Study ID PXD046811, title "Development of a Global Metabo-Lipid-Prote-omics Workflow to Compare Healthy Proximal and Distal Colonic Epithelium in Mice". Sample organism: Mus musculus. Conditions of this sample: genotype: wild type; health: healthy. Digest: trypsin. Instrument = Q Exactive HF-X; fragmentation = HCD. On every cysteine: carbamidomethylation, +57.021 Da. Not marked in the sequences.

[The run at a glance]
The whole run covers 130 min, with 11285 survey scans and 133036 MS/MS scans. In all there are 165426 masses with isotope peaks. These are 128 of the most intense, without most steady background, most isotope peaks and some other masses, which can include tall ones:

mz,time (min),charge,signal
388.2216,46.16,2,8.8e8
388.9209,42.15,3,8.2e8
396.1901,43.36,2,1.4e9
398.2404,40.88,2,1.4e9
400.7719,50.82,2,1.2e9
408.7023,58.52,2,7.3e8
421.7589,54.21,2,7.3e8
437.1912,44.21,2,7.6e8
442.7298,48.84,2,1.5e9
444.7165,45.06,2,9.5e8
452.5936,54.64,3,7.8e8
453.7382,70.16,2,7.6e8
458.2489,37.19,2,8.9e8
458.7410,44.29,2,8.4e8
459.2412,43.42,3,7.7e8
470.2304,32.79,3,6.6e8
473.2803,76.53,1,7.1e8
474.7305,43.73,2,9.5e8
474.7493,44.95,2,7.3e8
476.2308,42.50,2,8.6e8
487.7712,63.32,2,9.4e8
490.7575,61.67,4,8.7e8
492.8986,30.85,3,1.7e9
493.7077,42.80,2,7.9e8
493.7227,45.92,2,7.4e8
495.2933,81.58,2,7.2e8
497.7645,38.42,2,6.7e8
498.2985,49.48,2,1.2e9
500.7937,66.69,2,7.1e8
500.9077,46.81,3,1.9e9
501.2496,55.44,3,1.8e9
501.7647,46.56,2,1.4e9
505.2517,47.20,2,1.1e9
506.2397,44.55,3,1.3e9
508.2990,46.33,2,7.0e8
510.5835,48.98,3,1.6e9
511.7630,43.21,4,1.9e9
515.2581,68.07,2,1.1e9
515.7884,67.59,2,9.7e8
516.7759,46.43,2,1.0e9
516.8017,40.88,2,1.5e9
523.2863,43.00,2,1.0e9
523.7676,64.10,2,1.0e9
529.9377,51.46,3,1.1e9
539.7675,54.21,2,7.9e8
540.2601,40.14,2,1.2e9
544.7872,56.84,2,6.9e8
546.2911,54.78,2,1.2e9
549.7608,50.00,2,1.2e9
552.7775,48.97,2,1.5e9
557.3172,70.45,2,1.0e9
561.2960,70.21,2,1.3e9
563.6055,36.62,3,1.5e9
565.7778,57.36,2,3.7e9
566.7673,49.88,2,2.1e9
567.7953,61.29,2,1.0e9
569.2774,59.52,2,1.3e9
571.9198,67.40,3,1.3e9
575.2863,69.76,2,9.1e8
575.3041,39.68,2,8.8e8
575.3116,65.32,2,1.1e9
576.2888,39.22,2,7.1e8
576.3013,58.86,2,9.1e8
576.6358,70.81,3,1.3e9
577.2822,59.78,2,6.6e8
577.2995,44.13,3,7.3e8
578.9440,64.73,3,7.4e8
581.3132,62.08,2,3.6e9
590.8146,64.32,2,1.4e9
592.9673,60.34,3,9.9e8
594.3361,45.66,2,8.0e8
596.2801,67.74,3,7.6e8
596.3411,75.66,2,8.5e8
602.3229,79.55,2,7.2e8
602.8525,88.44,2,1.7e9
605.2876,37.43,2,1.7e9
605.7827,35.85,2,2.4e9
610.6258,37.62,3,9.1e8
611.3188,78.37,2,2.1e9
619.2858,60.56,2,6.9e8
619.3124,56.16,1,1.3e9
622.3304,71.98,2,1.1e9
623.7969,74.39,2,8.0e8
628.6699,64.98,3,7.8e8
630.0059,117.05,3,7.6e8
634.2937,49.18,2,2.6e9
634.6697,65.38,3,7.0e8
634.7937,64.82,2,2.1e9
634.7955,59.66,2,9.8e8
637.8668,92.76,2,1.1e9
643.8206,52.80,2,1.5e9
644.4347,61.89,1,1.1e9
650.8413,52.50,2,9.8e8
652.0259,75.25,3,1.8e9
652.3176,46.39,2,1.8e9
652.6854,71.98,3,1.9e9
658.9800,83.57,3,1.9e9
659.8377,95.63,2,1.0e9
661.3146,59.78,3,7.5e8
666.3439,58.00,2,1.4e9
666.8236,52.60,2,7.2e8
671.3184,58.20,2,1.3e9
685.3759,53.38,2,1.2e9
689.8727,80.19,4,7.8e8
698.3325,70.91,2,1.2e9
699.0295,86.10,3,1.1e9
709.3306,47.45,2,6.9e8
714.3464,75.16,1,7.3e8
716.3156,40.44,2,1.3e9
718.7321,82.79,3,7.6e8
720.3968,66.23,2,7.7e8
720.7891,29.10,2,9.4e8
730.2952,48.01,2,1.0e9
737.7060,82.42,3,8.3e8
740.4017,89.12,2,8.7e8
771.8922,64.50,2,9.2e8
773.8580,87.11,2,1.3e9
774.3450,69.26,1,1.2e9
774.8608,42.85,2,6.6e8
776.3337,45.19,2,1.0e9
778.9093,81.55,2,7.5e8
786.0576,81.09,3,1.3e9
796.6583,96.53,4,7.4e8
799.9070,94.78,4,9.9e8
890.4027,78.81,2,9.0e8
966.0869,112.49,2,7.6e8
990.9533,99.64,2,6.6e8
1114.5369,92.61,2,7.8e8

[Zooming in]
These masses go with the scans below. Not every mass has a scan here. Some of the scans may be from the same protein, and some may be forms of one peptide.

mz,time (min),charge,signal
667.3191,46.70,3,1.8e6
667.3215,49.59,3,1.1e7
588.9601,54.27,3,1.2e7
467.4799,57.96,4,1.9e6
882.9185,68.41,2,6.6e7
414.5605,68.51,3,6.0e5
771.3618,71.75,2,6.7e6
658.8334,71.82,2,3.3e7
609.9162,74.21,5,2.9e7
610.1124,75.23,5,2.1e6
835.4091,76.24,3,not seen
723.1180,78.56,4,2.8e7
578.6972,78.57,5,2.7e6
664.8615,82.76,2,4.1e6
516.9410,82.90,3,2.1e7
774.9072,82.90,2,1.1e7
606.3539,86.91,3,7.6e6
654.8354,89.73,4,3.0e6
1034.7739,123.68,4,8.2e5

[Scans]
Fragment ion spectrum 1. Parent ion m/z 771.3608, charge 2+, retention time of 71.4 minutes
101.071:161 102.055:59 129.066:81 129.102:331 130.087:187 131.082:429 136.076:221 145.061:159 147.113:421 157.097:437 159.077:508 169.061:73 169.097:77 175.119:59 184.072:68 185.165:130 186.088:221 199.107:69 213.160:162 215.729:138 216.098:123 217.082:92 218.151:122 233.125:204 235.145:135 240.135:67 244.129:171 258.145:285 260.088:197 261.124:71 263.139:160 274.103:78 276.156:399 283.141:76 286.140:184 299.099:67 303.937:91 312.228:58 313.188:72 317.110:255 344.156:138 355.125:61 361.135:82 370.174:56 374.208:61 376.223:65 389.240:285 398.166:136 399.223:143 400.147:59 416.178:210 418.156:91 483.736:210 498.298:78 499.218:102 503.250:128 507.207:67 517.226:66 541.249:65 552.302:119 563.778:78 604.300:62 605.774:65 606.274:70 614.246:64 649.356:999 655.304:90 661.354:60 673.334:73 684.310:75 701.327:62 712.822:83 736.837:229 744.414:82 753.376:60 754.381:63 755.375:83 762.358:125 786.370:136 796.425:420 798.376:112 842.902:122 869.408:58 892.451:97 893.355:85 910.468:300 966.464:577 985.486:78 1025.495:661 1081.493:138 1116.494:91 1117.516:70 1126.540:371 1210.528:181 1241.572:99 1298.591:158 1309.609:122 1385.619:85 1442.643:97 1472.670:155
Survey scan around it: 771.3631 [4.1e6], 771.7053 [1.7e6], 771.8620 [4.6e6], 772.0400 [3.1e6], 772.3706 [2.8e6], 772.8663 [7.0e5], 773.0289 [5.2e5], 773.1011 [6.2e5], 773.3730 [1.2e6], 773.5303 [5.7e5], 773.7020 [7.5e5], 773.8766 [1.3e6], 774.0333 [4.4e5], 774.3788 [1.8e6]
Top candidate: VGSGDTN[+0.9840]NFPYLEK (prob. 0.95)
Protein: N-acetylneuraminate-9-phosphate synthase (Nans, Q99J77)
What each peak is:
649.356  y5
1025.495  y8
157.097  b2
147.113  y1
796.425  y6
276.156  y2
1126.540  y9
129.102  a2
910.468  y7
258.145  y2-H2O
389.240  y3
317.110  GSGD internal
136.076  Y immonium
416.178  b5
260.088  SGD internal
130.087  y1-NH3
244.129  b3
145.061  GS internal
1298.591  y11
398.166  b5-H2O
503.250  PYLE internal
762.358  p-H2O++
552.302  y4
499.218  b6-H2O
1241.572  y10
892.451  y7-H2O
1442.643  y13
217.082  DT internal
1385.619  y12
712.822  y13-H2O++
361.135  SGDT internal
274.103  GDT internal
563.778  y9++
283.141  b4-H2O
684.310  y12-H2O++
261.124  PY internal
517.226  b6
614.246  b7-H2O
374.208  PYL internal
102.055  E immonium

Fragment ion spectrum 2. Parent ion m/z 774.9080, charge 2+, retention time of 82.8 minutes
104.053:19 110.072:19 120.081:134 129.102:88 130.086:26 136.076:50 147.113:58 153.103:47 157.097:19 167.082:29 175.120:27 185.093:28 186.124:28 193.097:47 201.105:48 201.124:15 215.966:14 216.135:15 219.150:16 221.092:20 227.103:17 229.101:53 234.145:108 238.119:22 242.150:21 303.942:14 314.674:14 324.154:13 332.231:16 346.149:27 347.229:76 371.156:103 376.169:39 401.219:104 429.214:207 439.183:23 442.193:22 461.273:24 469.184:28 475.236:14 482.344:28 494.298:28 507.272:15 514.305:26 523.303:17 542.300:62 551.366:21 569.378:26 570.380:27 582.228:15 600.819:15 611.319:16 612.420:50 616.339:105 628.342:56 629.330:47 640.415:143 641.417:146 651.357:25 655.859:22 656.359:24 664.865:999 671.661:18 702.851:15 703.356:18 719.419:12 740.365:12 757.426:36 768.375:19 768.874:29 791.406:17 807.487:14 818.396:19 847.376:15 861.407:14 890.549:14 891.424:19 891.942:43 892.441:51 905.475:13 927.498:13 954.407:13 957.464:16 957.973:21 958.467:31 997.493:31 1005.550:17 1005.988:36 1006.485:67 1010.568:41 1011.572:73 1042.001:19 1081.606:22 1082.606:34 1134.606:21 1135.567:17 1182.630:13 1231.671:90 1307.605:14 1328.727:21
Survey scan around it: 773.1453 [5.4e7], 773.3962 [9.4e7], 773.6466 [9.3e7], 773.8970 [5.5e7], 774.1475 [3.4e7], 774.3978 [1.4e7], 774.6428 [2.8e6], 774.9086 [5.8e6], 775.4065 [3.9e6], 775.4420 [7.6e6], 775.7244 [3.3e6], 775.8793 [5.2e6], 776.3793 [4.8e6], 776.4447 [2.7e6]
Top candidate: GYPPEDIFNLAGKK (prob. 0.90)
Protein: N-acetylneuraminate-9-phosphate synthase (Nans, Q99J77)
What each peak is:
664.865  y12++
120.081  F immonium
616.339  y11++
1231.671  y11
129.102  y1-H2O
147.113  y1
136.076  Y immonium
193.097  a2
130.086  y1-NH3
656.359  y12-H2O++ isotope
439.183  PPED internal
655.859  y12-H2O++
242.150  LAG internal
1328.727  y12
221.092  b2
332.231  y3
890.549  y8
324.154  PPE internal

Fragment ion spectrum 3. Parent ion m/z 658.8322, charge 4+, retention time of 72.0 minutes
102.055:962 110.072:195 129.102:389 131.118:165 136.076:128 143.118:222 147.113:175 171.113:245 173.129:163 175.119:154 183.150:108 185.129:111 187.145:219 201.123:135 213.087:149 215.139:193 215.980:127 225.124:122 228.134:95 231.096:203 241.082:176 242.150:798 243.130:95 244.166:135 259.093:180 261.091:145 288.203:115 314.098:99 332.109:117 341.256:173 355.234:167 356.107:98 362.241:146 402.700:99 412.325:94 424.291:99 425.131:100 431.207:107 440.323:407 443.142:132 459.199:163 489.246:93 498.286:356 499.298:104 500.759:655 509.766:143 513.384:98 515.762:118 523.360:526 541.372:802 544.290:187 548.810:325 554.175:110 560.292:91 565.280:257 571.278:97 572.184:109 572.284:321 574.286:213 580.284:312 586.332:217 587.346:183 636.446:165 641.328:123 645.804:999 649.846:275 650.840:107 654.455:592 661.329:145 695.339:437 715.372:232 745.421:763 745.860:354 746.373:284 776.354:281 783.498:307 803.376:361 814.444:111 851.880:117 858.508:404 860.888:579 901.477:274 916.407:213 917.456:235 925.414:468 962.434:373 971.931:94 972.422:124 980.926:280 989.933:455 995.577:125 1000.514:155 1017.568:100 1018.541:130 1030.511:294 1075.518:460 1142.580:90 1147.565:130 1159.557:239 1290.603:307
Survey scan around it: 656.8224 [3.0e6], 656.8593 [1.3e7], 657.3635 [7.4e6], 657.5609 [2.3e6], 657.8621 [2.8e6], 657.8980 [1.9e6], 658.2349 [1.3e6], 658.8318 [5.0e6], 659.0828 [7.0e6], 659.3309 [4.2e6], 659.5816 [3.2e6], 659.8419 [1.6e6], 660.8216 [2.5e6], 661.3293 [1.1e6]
Top candidate: KVLVTIEEDDTVMEESVESHSKK (prob. 0.99)
Protein: N-acetylneuraminate-9-phosphate synthase (Nans, Q99J77)
What each peak is:
645.804  y11++
102.055  E immonium
541.372  b5
654.455  b6
860.888  y15++
523.360  b5-H2O
925.414  y16++
989.933  y17++
695.339  y12++
440.323  b4
129.102  y1-H2O
803.376  y14++
745.860  y13++
580.284  y10++
783.498  b7
1290.603  y11
1030.511  y9
980.926  y17-H2O++
901.477  y8
1159.557  y10
715.372  y6
187.145  TI-CO internal
586.332  y5
916.407  y16-H2O++
231.096  EE-CO internal
110.072  H immonium
215.139  TI internal
259.093  EE internal
241.082  EE-H2O internal
147.113  y1
341.256  b3
636.446  b6-H2O
173.129  VT-CO internal
362.241  y3
261.091  ME internal
201.123  VT internal
515.762  y9++
851.880  y15-H2O++
332.109  DDT internal
814.444  y7
499.298  y4
314.098  DDT-H2O internal
571.278  y10-H2O++
412.325  a4
Likely co-fragmented peptide: LQIWDTAGQER (2+, m/z 658.83): y1 175.119, b2 242.150, b3 355.234, y4 489.246, y6 661.329, y7 776.354, y8 962.434, y9 1075.518

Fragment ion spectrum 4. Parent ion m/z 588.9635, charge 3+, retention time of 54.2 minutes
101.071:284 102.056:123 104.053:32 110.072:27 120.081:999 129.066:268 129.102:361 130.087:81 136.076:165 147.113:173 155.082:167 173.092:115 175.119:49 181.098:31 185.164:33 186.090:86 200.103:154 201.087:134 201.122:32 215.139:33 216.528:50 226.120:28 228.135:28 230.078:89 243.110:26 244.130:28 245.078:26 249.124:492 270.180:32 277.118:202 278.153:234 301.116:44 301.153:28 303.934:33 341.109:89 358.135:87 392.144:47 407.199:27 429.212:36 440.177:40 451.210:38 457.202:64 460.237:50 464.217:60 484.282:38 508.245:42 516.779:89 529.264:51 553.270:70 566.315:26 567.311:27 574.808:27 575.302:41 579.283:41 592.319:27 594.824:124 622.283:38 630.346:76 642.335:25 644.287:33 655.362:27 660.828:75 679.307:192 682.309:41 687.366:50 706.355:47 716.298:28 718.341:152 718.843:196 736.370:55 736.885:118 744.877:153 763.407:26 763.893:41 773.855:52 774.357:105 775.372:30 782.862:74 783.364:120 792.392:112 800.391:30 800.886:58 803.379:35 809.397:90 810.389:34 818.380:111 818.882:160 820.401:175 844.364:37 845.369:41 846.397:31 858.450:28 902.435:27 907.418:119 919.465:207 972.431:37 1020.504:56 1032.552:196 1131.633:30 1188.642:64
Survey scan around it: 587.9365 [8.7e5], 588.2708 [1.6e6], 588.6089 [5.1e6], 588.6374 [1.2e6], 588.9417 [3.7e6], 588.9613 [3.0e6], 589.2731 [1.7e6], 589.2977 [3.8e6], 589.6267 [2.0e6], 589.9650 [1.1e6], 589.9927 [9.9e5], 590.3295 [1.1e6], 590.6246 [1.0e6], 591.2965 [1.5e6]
Top candidate: FEDNAGVIVNNKGEMK (prob. 0.90)
Protein: Large ribosomal subunit protein uL14 (Rpl23, P62830)
What each peak is:
120.081  F immonium
249.124  a2
129.102  y1-H2O
101.071  AG-CO internal
129.066  AG internal
278.153  y2
919.465  y8
277.118  b2
1032.552  y9
820.401  y7
147.113  y1
744.877  y14++
594.824  y11++
102.056  E immonium
809.397  y15++
516.779  y9++
230.078  DN internal
358.135  DNAG internal
130.087  y1-NH3
630.346  y12++
1188.642  y11
464.217  y4
800.886  y15-H2O++ isotope
736.370  y14-NH3++
687.366  y13++
460.237  y8++
706.355  y6
392.144  b3
301.116  DNA internal
429.212  NKGE internal
803.379  y7-NH3
104.053  M immonium
270.180  GVI internal
846.397  b8
800.391  y15-H2O++
228.135  AGV internal
592.319  y5
902.435  y8-NH3
407.199  y3
566.315  y10++
245.078  ED internal
243.110  NAG internal

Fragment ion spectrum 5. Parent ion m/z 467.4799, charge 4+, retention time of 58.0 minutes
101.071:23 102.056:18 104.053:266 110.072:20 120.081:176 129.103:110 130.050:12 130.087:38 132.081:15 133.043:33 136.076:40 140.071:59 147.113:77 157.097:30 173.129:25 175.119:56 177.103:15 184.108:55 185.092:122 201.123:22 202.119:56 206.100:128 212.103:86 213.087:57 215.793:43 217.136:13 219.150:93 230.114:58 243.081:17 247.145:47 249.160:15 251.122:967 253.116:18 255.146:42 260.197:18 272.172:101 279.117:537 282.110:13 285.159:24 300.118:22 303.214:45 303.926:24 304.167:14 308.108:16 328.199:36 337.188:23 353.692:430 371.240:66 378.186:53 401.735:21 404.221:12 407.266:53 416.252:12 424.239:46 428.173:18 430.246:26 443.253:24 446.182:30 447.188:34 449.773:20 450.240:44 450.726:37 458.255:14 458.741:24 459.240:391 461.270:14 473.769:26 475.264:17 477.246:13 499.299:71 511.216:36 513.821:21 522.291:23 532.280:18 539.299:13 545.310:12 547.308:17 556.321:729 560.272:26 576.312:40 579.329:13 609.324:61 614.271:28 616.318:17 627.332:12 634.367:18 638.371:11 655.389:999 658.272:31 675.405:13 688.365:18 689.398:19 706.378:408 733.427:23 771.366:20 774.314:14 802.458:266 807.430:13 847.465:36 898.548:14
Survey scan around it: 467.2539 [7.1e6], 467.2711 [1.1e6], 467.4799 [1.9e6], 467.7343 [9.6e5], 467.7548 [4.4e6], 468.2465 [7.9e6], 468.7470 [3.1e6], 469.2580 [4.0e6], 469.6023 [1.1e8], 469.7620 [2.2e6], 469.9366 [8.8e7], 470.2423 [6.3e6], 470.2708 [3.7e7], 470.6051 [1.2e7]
Top candidate: ERCPACFVGTITGDKR (prob. 0.90)
Protein: Phosphoribosylformylglycinamidine synthase (Pfas, Q5SUR0)
What each peak is:
120.081  F immonium
175.119  y1
424.239  y8++
303.214  y2
576.312  y5
847.465  y8
133.043  C(cam) immonium
446.182  b3
614.271  b5
473.769  y9++
689.398  y6
428.173  b3-H2O
102.056  a1
547.308  y10++
475.264  y4
774.314  b6
Likely co-fragmented peptide: MFVGQVPR (2+, m/z 467.25): y2 272.172, b2 279.117, y3 371.240, b3 378.186, y4 499.299, y5 556.321, y6 655.389, y7 802.458

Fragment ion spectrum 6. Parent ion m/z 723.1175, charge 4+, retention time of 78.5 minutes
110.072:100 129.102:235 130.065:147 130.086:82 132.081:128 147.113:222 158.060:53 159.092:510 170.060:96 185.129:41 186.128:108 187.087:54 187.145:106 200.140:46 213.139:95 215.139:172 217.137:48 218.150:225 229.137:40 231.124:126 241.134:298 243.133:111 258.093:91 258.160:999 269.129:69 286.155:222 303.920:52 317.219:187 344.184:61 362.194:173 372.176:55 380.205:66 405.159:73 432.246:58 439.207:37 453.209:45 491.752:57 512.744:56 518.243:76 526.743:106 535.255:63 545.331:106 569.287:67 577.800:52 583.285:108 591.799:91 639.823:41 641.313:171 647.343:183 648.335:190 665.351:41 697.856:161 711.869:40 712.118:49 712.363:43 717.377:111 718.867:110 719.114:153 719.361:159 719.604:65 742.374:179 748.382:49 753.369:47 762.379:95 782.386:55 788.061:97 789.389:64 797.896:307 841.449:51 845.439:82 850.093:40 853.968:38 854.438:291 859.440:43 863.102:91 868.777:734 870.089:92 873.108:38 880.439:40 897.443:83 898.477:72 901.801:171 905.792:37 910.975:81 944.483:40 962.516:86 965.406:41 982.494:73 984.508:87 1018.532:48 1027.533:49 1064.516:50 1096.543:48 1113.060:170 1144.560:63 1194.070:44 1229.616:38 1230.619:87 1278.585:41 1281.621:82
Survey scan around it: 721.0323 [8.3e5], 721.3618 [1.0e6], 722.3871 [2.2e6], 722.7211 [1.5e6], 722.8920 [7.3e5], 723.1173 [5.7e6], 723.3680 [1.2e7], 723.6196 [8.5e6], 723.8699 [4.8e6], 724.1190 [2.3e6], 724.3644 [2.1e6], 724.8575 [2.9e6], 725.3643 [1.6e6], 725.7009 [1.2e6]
Top candidate: WVGGKHPCFIIAEIGQNHQGDIDVAK (prob. 0.99)
Protein: N-acetylneuraminate-9-phosphate synthase (Nans, Q99J77)
What each peak is:
258.160  a2
868.777  y24+++
159.092  W immonium
797.896  y15++
854.438  y16++
129.102  y1-H2O
218.150  y2
147.113  y1
286.155  b2
648.335  b11++
317.219  y3
647.343  b6-H2O
742.374  y20+++
215.139  EI-CO internal
641.313  y12++
901.801  y25+++
1113.060  y20++
697.856  y13++
719.361  p-NH3++++ 2nd isotope
719.114  p-NH3++++ isotope
243.133  EI internal
717.377  y7
718.867  p-NH3++++
583.285  b10-NH3++
526.743  b9-NH3++
545.331  y5
110.072  H immonium
788.061  y21+++
762.379  y14++
258.093  PC internal
591.799  b10++
984.508  y18++
130.086  y1-NH3
1281.621  y12
845.439  y8
910.975  y17++
518.243  PCFI internal
982.494  y9
405.159  PCF internal
380.205  GGKH internal
789.389  y15-NH3++
535.255  b9++
432.246  y4
491.752  y9++
782.386  b21+++
748.382  b13++
1096.543  y10
753.369  y14-H2O++
200.140  y2-H2O
453.209  b8-NH3++
665.351  b6
639.823  b11-NH3++
185.129  IA internal
1229.616  b22++

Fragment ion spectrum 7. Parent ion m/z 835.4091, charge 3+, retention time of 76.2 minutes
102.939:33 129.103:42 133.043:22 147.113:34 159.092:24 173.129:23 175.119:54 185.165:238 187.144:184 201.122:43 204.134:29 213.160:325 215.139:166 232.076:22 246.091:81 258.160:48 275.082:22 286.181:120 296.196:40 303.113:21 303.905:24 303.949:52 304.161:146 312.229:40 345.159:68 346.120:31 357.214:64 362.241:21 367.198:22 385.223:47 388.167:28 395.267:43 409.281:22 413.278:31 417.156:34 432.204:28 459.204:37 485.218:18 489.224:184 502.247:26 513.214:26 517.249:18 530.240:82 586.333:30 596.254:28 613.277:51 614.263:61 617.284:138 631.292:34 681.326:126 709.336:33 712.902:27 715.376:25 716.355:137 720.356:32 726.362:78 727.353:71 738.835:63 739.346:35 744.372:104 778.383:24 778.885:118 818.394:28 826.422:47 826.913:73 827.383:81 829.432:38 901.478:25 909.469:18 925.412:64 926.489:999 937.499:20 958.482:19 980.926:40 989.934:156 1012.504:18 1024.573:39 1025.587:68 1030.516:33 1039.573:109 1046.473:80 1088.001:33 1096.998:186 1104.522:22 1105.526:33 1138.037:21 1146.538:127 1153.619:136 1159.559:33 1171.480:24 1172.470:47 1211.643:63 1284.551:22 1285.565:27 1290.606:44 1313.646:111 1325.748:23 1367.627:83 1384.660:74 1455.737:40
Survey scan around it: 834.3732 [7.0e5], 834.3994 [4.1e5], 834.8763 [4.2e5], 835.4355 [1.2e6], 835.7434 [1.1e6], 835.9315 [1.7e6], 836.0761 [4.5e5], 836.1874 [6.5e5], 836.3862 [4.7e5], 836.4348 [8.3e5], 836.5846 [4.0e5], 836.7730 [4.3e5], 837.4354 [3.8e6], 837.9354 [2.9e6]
Relative to scan 3, this peptide measures about 128.09 Da lighter. The peaks in common include that scan's y5, y6, y8, y9, y10, y11, y16++ and y17++. Moved by the same mass: that scan's b3 to 213.160 (b2 here), b4 to 312.229 (b3 here), b5 to 413.278 (b4 here).
Top candidate: VLVTIEEDDTVMEESVESHSKK (prob. 0.99)
Protein: N-acetylneuraminate-9-phosphate synthase (Nans, Q99J77)
What each peak is:
213.160  b2
185.165  a2
1096.998  y19++
989.934  y17++
1146.538  y20++
1046.473  y18++
925.412  y16++
1290.606  y11
395.267  b4-H2O
129.103  y1-H2O
312.229  b3
980.926  y17-H2O++
147.113  y1
1030.516  y9
1088.001  y19-H2O++
1159.559  y10
413.278  b4
586.333  y5
715.376  y6
901.478  y8
362.241  y3
1012.504  y9-H2O
Likely co-fragmented peptide: TIAACNLPIVQGPCR (2+, m/z 835.43): y1 175.119, b2 215.139, b4 357.214, y3 432.204, y4 489.224, b5 517.249, y5 617.284, b6 631.292, y6 716.355, b7 744.372, y7 829.432, y8 926.489, y9 1039.573, y10 1153.619, y11 1313.646

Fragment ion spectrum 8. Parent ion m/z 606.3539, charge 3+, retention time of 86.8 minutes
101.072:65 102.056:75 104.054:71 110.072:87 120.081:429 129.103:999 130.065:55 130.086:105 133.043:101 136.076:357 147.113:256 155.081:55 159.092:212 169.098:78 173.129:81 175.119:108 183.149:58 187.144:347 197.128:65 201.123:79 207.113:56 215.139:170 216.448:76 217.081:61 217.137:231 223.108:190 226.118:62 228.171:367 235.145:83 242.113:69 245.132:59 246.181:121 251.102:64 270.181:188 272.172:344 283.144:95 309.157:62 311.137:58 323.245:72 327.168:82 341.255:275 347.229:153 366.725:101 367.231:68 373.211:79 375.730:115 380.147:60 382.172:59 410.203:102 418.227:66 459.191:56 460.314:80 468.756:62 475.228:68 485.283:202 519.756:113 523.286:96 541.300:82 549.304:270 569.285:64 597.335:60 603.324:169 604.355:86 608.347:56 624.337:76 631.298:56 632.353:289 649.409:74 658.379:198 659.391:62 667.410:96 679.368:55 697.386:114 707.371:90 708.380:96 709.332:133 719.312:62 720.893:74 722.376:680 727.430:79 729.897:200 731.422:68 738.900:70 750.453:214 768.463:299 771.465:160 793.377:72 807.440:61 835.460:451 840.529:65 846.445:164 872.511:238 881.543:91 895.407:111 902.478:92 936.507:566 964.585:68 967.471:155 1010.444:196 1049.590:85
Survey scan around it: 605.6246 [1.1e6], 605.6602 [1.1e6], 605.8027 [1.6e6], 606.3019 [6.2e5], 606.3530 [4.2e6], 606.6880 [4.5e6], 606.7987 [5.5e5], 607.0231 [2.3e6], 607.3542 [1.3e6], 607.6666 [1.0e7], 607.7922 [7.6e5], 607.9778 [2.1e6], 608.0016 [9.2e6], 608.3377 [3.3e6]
Top candidate: VKIPAGTTLTLDM[+15.9949]LTVK (prob. 0.99)
Protein: N-acetylneuraminate-9-phosphate synthase (Nans, Q99J77)
What each peak is:
129.103  y1-H2O
722.376  y6
936.507  y8
835.460  y7
228.171  b2
768.463  b8
341.255  b3
147.113  y1
872.511  y8-CH4SO
750.453  b8-H2O
729.897  y14-H2O++
658.379  y6-CH4SO
771.465  y7-CH4SO
347.229  y3
246.181  y2
375.730  b8-H2O++
130.086  y1-NH3
667.410  b7
881.543  b9
1049.590  y9
541.300  PAGTTL internal
327.168  PAGT internal
460.314  y4
373.211  GTTL internal
649.409  b7-H2O
323.245  b3-H2O
104.054  M immonium
738.900  y14++
964.585  b10-H2O
468.756  y8++
226.118  PAG internal
597.335  b12-NH3++
679.368  b13++

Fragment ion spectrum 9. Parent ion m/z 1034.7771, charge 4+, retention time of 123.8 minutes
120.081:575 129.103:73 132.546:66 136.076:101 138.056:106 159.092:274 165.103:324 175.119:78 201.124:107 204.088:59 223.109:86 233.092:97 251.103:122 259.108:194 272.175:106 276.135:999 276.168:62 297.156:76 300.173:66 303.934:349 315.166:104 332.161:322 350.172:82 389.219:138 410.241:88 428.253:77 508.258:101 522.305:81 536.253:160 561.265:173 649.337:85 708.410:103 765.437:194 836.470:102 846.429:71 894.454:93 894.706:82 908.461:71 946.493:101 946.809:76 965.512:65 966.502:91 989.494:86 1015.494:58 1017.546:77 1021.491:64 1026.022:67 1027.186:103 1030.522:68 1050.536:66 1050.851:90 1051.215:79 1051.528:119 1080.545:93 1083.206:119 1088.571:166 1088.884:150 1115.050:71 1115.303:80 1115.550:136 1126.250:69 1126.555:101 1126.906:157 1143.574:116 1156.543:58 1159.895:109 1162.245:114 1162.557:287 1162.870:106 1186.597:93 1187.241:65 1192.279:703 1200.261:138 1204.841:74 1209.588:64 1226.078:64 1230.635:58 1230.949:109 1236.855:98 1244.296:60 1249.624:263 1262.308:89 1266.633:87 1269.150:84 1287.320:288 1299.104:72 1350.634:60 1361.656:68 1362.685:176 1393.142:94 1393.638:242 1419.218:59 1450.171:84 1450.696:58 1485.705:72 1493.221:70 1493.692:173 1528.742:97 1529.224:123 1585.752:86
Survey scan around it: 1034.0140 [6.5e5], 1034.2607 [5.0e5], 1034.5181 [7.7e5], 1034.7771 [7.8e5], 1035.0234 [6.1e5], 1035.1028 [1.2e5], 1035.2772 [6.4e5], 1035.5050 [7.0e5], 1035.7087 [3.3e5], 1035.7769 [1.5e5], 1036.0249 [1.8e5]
Top candidate: FQLGDPTLNALEIWGAEYQESN[+0.9840]ALLLRPSDRDFLSR (prob. 0.25)
Protein: Phosphoribosylformylglycinamidine synthase (Pfas, Q5SUR0), if the peptide is right
What each peak is:
276.135  b2
120.081  F immonium
159.092  W immonium
259.108  b2-NH3
1362.685  y23++
561.265  b5
1088.884  y28+++
389.219  b3
1230.949  y32+++
1027.186  y26+++
136.076  Y immonium
989.494  y25+++
522.305  y4
175.119  y1
908.461  y7
1030.522  p-NH3++++
1419.218  y24++
1230.635  y10-H2O

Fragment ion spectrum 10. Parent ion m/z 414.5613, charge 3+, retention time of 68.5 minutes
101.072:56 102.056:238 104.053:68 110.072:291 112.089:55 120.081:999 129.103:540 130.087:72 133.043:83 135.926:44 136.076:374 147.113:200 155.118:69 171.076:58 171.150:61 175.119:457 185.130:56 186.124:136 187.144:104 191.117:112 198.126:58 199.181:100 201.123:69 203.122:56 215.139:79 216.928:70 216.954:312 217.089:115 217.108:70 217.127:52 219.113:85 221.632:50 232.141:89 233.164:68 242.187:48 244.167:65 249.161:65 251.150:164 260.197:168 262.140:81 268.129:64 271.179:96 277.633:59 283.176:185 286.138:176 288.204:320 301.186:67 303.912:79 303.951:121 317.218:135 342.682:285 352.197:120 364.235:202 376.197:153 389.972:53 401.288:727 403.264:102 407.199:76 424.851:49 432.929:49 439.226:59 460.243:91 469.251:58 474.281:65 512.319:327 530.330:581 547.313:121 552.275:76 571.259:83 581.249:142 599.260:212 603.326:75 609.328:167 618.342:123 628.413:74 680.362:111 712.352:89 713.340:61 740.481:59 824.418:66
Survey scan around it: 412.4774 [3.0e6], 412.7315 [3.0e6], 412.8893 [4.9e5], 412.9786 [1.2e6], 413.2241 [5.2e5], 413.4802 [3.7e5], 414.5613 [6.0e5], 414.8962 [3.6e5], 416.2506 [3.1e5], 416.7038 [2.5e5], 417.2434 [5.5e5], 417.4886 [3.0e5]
Top candidate: TLHSCLELLR (prob. 0.99)
Protein: Double-strand break repair protein MRE11 (Mre11, Q61216)
What each peak is:
401.288  y3
530.330  y4
175.119  y1
512.319  y4-H2O
288.204  y2
110.072  H immonium
102.056  E immonium
599.260  b5
581.249  b5-H2O
352.197  b3
187.144  a2
271.179  y2-NH3
712.352  b6
133.043  C(cam) immonium
215.139  b2
439.226  b4
112.089  R-NH3 immonium

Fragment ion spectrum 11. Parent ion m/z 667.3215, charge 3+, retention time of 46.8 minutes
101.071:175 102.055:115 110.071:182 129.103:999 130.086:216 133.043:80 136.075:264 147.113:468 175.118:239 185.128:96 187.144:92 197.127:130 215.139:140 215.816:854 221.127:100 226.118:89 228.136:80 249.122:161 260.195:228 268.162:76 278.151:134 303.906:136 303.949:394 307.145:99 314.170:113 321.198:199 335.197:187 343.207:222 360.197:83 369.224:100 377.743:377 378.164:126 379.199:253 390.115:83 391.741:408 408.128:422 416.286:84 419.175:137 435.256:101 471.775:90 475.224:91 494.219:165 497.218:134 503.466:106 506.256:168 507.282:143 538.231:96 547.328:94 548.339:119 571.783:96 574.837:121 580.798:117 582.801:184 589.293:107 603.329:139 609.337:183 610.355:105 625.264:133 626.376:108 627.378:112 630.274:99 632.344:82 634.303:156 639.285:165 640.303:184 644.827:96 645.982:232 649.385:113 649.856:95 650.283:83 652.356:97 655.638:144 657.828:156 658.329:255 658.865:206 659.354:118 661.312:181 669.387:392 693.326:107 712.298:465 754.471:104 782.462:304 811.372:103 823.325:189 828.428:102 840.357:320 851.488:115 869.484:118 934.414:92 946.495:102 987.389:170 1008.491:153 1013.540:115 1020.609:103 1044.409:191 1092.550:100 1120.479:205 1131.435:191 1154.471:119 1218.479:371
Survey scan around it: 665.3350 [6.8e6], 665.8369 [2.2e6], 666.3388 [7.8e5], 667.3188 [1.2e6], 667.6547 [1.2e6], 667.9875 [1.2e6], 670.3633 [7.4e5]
Top candidate: KGRPMVISSGM[+15.9949]QSMDTMK (prob. 0.99)
Protein: N-acetylneuraminate-9-phosphate synthase (Nans, Q99J77)
What each peak is:
129.103  y1-H2O
147.113  y1
712.298  y6
391.741  b7++
669.387  b6
1218.479  y11
840.357  y7
782.462  b7
379.199  y3
645.982  p-CH4SO+++
130.086  y1-NH3
1131.435  y10
1044.409  y9
823.325  y7-NH3
335.197  b6++
661.312  p-H2O+++
101.071  Q immonium
987.389  y8
494.219  y4
507.282  b10++
278.151  y2
625.264  y5
1154.471  y11-CH4SO
580.798  b11++
1013.540  b10
851.488  b8-H2O
754.471  a7
811.372  b15++
435.256  b8++
652.356  b6-NH3
571.783  b11-H2O++
644.827  b12++

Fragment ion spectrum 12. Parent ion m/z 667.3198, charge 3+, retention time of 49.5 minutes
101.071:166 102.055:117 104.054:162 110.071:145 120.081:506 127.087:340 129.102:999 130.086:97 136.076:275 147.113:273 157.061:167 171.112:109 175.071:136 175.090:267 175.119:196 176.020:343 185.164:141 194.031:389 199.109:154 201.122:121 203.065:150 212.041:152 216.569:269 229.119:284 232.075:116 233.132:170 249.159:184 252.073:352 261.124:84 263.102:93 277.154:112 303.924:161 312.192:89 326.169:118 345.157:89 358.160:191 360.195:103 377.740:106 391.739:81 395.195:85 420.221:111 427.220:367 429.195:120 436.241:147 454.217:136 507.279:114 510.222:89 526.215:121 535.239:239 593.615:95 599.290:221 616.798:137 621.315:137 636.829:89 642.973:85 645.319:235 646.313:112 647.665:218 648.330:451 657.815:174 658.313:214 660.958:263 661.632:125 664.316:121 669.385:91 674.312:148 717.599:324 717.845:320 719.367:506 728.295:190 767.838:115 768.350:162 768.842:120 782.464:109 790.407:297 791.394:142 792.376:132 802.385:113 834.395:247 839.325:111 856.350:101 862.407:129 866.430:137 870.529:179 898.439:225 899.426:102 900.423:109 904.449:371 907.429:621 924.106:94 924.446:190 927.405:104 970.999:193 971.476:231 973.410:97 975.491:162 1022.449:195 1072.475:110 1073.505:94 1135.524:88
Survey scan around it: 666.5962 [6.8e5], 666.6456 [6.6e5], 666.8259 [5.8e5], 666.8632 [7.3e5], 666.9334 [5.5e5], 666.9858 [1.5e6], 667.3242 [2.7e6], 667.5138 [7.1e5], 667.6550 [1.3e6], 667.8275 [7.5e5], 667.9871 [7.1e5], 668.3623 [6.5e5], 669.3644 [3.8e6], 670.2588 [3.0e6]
The same precursor as scan 11, but 3 min later. A modification may sit on another residue here, which would move the fragments between the two sites. The peaks in common include scan 11's b6, b7, b7++, b10++ and y1.
Top candidate: KGRPMVISSGMQSMDTM[+15.9949]K (prob. 0.90)
Protein: N-acetylneuraminate-9-phosphate synthase (Nans, Q99J77)
What each peak is:
129.102  y1-H2O
147.113  y1
728.295  y6
101.071  Q immonium
104.054  M immonium
507.279  b10++
839.325  y7-NH3
782.464  b7
856.350  y7
130.086  y1-NH3
669.385  b6
510.222  y4
636.829  b12++
395.195  y3
391.739  b7++

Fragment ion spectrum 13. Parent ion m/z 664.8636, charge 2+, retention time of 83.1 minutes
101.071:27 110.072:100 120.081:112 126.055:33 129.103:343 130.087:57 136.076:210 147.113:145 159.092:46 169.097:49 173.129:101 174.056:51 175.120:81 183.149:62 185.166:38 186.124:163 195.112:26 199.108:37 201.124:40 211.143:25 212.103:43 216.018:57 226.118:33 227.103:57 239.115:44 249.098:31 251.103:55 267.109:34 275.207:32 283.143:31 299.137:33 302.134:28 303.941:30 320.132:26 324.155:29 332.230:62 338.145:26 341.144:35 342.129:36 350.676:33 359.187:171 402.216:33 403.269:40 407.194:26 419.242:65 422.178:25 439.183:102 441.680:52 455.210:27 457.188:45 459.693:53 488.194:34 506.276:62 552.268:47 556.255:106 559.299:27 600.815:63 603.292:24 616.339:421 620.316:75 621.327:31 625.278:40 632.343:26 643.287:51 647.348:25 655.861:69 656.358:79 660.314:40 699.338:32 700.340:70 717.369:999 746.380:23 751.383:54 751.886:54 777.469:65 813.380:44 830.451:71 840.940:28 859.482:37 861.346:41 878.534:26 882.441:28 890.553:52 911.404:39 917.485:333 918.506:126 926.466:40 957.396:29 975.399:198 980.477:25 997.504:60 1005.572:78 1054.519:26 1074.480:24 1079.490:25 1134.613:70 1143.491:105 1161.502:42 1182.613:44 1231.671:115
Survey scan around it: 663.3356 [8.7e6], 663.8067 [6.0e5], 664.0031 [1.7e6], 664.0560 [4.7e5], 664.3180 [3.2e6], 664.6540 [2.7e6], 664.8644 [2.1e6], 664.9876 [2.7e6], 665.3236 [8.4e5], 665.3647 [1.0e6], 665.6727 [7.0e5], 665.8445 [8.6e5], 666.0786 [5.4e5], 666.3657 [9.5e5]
Relative to scan 2, this peptide measures about 220.09 Da lighter. Shared peaks include scan 2's y1, y3, y8, y11 and y11++.
Top candidate: PPEDIFNLAGKK (prob. 0.99)
Protein: N-acetylneuraminate-9-phosphate synthase (Nans, Q99J77)
What each peak is:
616.339  y11++
129.103  y1-H2O
147.113  y1
1231.671  y11
120.081  F immonium
439.183  b4
656.358  p-NH3++
1005.572  y9
1134.613  y10
655.861  p-H2O++
777.469  y7
332.230  y3
997.504  b9
130.087  y1-NH3
890.553  y8
552.268  b5
1182.613  b11
813.380  b7
926.466  b8
403.269  y4
342.129  PED internal
699.338  b6
275.207  y2
324.155  b3
559.299  y10-NH3++
1054.519  b10
195.112  b2
980.477  b9-NH3

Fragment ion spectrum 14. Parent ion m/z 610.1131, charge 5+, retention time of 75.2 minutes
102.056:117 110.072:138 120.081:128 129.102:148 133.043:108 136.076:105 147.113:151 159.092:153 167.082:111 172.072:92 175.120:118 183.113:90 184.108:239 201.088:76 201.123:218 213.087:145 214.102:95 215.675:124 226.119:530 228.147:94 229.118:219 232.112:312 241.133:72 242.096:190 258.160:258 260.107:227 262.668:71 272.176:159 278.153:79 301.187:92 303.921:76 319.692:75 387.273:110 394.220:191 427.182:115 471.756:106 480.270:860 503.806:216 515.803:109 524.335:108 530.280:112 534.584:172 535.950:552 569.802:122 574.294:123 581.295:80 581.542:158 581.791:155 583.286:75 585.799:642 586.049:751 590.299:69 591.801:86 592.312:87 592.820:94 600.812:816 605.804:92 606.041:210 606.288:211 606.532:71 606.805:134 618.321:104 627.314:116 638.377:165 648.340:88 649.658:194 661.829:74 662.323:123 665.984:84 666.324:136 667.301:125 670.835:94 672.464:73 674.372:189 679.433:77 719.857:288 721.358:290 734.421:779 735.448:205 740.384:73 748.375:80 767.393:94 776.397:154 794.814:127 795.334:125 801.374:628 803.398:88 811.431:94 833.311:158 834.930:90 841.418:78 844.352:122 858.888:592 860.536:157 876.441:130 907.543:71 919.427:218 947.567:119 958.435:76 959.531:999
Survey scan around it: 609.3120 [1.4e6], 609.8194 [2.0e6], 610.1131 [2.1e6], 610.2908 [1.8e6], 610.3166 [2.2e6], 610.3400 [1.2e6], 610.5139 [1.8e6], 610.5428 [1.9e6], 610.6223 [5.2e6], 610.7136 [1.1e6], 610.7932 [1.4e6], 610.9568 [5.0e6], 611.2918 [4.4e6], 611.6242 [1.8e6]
Compared with scan 6, the neutral mass is about 157.09 Da heavier. The peaks in common include that scan's b10++, b11++ and b13++. Moved by the same mass, divided by the ion's charge: that scan's y12++ to 719.857 (y13++ here), y13++ to 776.397 (y14++ here), y15++ to 876.441 (y16++ here).
Top candidate: WVGGKHPCFIIAEIGQN[+0.9840]HQGDIDVAKR (prob. 0.70)
Protein: N-acetylneuraminate-9-phosphate synthase (Nans, Q99J77), if the peptide is right
What each peak is:
719.857  y13++
258.160  a2
776.397  y14++
159.092  W immonium
110.072  H immonium
876.441  y16++
120.081  F immonium
569.802  y10++
175.120  y1
102.056  E immonium
627.314  y11++
133.043  C(cam) immonium
618.321  y11-H2O++
767.393  y14-H2O++
648.340  b11++
591.801  b10++
748.375  b13++
583.286  b10-NH3++

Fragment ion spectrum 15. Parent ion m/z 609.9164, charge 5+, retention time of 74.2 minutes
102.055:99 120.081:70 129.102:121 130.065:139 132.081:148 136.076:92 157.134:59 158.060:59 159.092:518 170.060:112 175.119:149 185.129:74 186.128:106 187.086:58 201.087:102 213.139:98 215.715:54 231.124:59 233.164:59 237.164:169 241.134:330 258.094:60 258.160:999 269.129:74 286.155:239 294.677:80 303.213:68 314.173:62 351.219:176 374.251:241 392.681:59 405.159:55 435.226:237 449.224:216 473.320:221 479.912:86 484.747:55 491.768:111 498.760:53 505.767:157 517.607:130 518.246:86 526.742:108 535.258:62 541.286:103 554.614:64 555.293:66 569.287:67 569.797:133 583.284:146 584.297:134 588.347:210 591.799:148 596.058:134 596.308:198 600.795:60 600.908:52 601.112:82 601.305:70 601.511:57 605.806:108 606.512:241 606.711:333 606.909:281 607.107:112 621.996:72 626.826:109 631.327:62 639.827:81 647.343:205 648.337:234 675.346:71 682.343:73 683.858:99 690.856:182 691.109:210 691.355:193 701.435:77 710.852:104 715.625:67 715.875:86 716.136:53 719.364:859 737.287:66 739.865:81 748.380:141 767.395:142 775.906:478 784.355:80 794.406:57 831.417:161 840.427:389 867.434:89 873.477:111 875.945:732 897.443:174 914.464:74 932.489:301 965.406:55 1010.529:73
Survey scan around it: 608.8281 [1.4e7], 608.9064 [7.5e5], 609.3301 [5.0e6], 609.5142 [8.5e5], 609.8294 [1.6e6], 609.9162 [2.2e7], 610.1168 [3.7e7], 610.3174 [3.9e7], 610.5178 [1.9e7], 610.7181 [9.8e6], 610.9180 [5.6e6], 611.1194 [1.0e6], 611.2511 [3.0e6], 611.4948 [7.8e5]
Compared with scan 6, the neutral mass is about 156.10 Da heavier. The peaks in common include that scan's b2, b9++, b10++, b11++ and b13++. Shifted by that mass: that scan's y1 to 303.213 (y2 here), y2 to 374.251 (y3 here), y3 to 473.320 (y4 here), y4 to 588.347 (y5 here), y5 to 701.435 (y6 here).
Top candidate: WVGGKHPCFIIAEIGQNHQGDIDVAKR (prob. 0.99)
Protein: N-acetylneuraminate-9-phosphate synthase (Nans, Q99J77)
What each peak is:
258.160  a2
719.364  y13++
875.945  y16++
159.092  W immonium
775.906  y14++
840.427  y15++
606.711  p-NH3^5 isotope
932.489  y17++
606.909  p-NH3^5 2nd isotope
374.251  y3
606.512  p-NH3^5
286.155  b2
648.337  b11++
473.320  y4
588.347  y5
647.343  b6-H2O
691.355  y12++ isotope
690.856  y12++
351.219  y6++
237.164  y4++
831.417  y15-H2O++
175.119  y1
591.799  b10++
583.284  b10-NH3++
767.395  y14-NH3++
748.380  b13++
584.297  y16+++
569.797  y10++
517.607  y14+++
607.107  p-NH3^5 3rd isotope
873.477  y8
626.826  y11++
526.742  b9-NH3++
710.852  y13-NH3++
201.087  AE internal
683.858  b12++
102.055  E immonium
867.434  y16-NH3++
518.246  PCFI internal
479.912  y13+++
739.865  b13-NH3++
639.827  b11-NH3++
294.677  y5++
701.435  y6
185.129  IA internal
682.343  b18+++
621.996  y17+++
675.346  b12-NH3++
120.081  F immonium
303.213  y2
314.173  IAE internal
535.258  b9++
631.327  PCFII internal
157.134  IA-CO internal
794.406  y21+++
405.159  PCF internal

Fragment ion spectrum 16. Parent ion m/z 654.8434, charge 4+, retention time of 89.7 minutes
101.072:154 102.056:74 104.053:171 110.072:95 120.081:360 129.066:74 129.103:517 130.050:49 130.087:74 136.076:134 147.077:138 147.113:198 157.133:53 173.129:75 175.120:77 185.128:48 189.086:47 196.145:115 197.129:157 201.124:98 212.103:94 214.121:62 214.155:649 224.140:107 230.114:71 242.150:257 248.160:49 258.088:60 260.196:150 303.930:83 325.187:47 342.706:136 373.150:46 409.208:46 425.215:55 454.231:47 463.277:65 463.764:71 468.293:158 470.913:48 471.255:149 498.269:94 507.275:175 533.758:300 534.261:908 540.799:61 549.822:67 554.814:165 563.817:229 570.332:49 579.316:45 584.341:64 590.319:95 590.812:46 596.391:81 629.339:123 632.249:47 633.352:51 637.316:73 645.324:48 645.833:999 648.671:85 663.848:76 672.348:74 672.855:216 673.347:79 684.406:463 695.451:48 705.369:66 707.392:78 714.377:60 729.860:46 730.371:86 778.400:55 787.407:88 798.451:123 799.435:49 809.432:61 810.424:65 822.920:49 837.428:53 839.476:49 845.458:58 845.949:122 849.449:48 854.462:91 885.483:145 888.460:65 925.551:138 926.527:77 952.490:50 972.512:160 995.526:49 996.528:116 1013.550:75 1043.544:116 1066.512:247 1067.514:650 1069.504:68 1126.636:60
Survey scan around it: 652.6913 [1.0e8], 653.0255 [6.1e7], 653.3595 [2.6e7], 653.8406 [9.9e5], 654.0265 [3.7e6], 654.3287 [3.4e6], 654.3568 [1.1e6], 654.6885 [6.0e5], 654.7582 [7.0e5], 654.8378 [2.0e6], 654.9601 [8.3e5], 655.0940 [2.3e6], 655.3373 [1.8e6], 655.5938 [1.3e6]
Top candidate: KLAHSLFESIMSTQASSNPNNVLK (prob. 0.99)
Protein: Phosphoribosylformylglycinamidine synthase (Pfas, Q5SUR0)
What each peak is:
129.103  y1-H2O
684.406  y6
120.081  F immonium
563.817  b10++
672.855  b12++
147.113  y1
507.275  b9++
104.053  M immonium
554.814  b10-H2O++
972.512  y9
101.072  Q immonium
260.196  y2
885.483  y8
342.706  y6++
629.339  b11++
798.451  y7
1043.544  y10
996.528  b9-NH3
110.072  H immonium
498.269  b9-H2O++
787.407  b14++
663.848  b12-H2O++
1013.550  b9
102.056  E immonium
130.087  y1-NH3
463.764  b8++
714.377  b13-H2O++
1126.636  b10
425.215  PNNV internal
778.400  b14-H2O++
570.332  y5-NH3
995.526  b9-H2O
822.920  b15++

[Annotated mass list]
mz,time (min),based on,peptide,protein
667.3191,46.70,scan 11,KGRPMVISSGM[+15.9949]QSMDTMK,Nans
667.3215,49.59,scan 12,KGRPMVISSGMQSMDTM[+15.9949]K,Nans
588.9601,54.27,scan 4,FEDNAGVIVNNKGEMK,Rpl23
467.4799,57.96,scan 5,ERCPACFVGTITGDKR,Pfas
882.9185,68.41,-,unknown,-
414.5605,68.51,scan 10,TLHSCLELLR,Mre11
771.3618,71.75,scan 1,VGSGDTN[+0.9840]NFPYLEK,Nans
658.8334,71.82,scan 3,KVLVTIEEDDTVMEESVESHSKK,Nans
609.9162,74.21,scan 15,WVGGKHPCFIIAEIGQNHQGDIDVAKR,Nans
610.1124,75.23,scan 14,WVGGKHPCFIIAEIGQN[+0.9840]HQGDIDVAKR (uncertain),"Nans, if the peptide is right"
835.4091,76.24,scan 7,VLVTIEEDDTVMEESVESHSKK,Nans
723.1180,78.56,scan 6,WVGGKHPCFIIAEIGQNHQGDIDVAK,Nans
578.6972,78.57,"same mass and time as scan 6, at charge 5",WVGGKHPCFIIAEIGQNHQGDIDVAK,Nans
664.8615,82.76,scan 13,PPEDIFNLAGKK,Nans
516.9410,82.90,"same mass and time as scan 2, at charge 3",GYPPEDIFNLAGKK,Nans
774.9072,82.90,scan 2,GYPPEDIFNLAGKK,Nans
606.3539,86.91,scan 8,VKIPAGTTLTLDM[+15.9949]LTVK,Nans
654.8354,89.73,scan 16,KLAHSLFESIMSTQASSNPNNVLK,Pfas
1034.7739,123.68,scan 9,FQLGDPTLNALEIWGAEYQESN[+0.9840]ALLLRPSDRDFLSR (only a guess),"Pfas, if the peptide is right"

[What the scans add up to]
- Scans 1, 2, 3, 6, 7, 8, 11, 12, 13 and 15: 9 peptides of N-acetylneuraminate-9-phosphate synthase (Nans, Q99J77). These scans cover residues 12-38, 132-145, 149-166, 299-315 and 321-356 of its 359 residues. Scan 14 may belong here too.
- Scans 5 and 16: 2 peptides of Phosphoribosylformylglycinamidine synthase (Pfas, Q5SUR0). These scans cover residues 245-268 and 582-597 of its 1337 residues. Scan 9 may belong here too.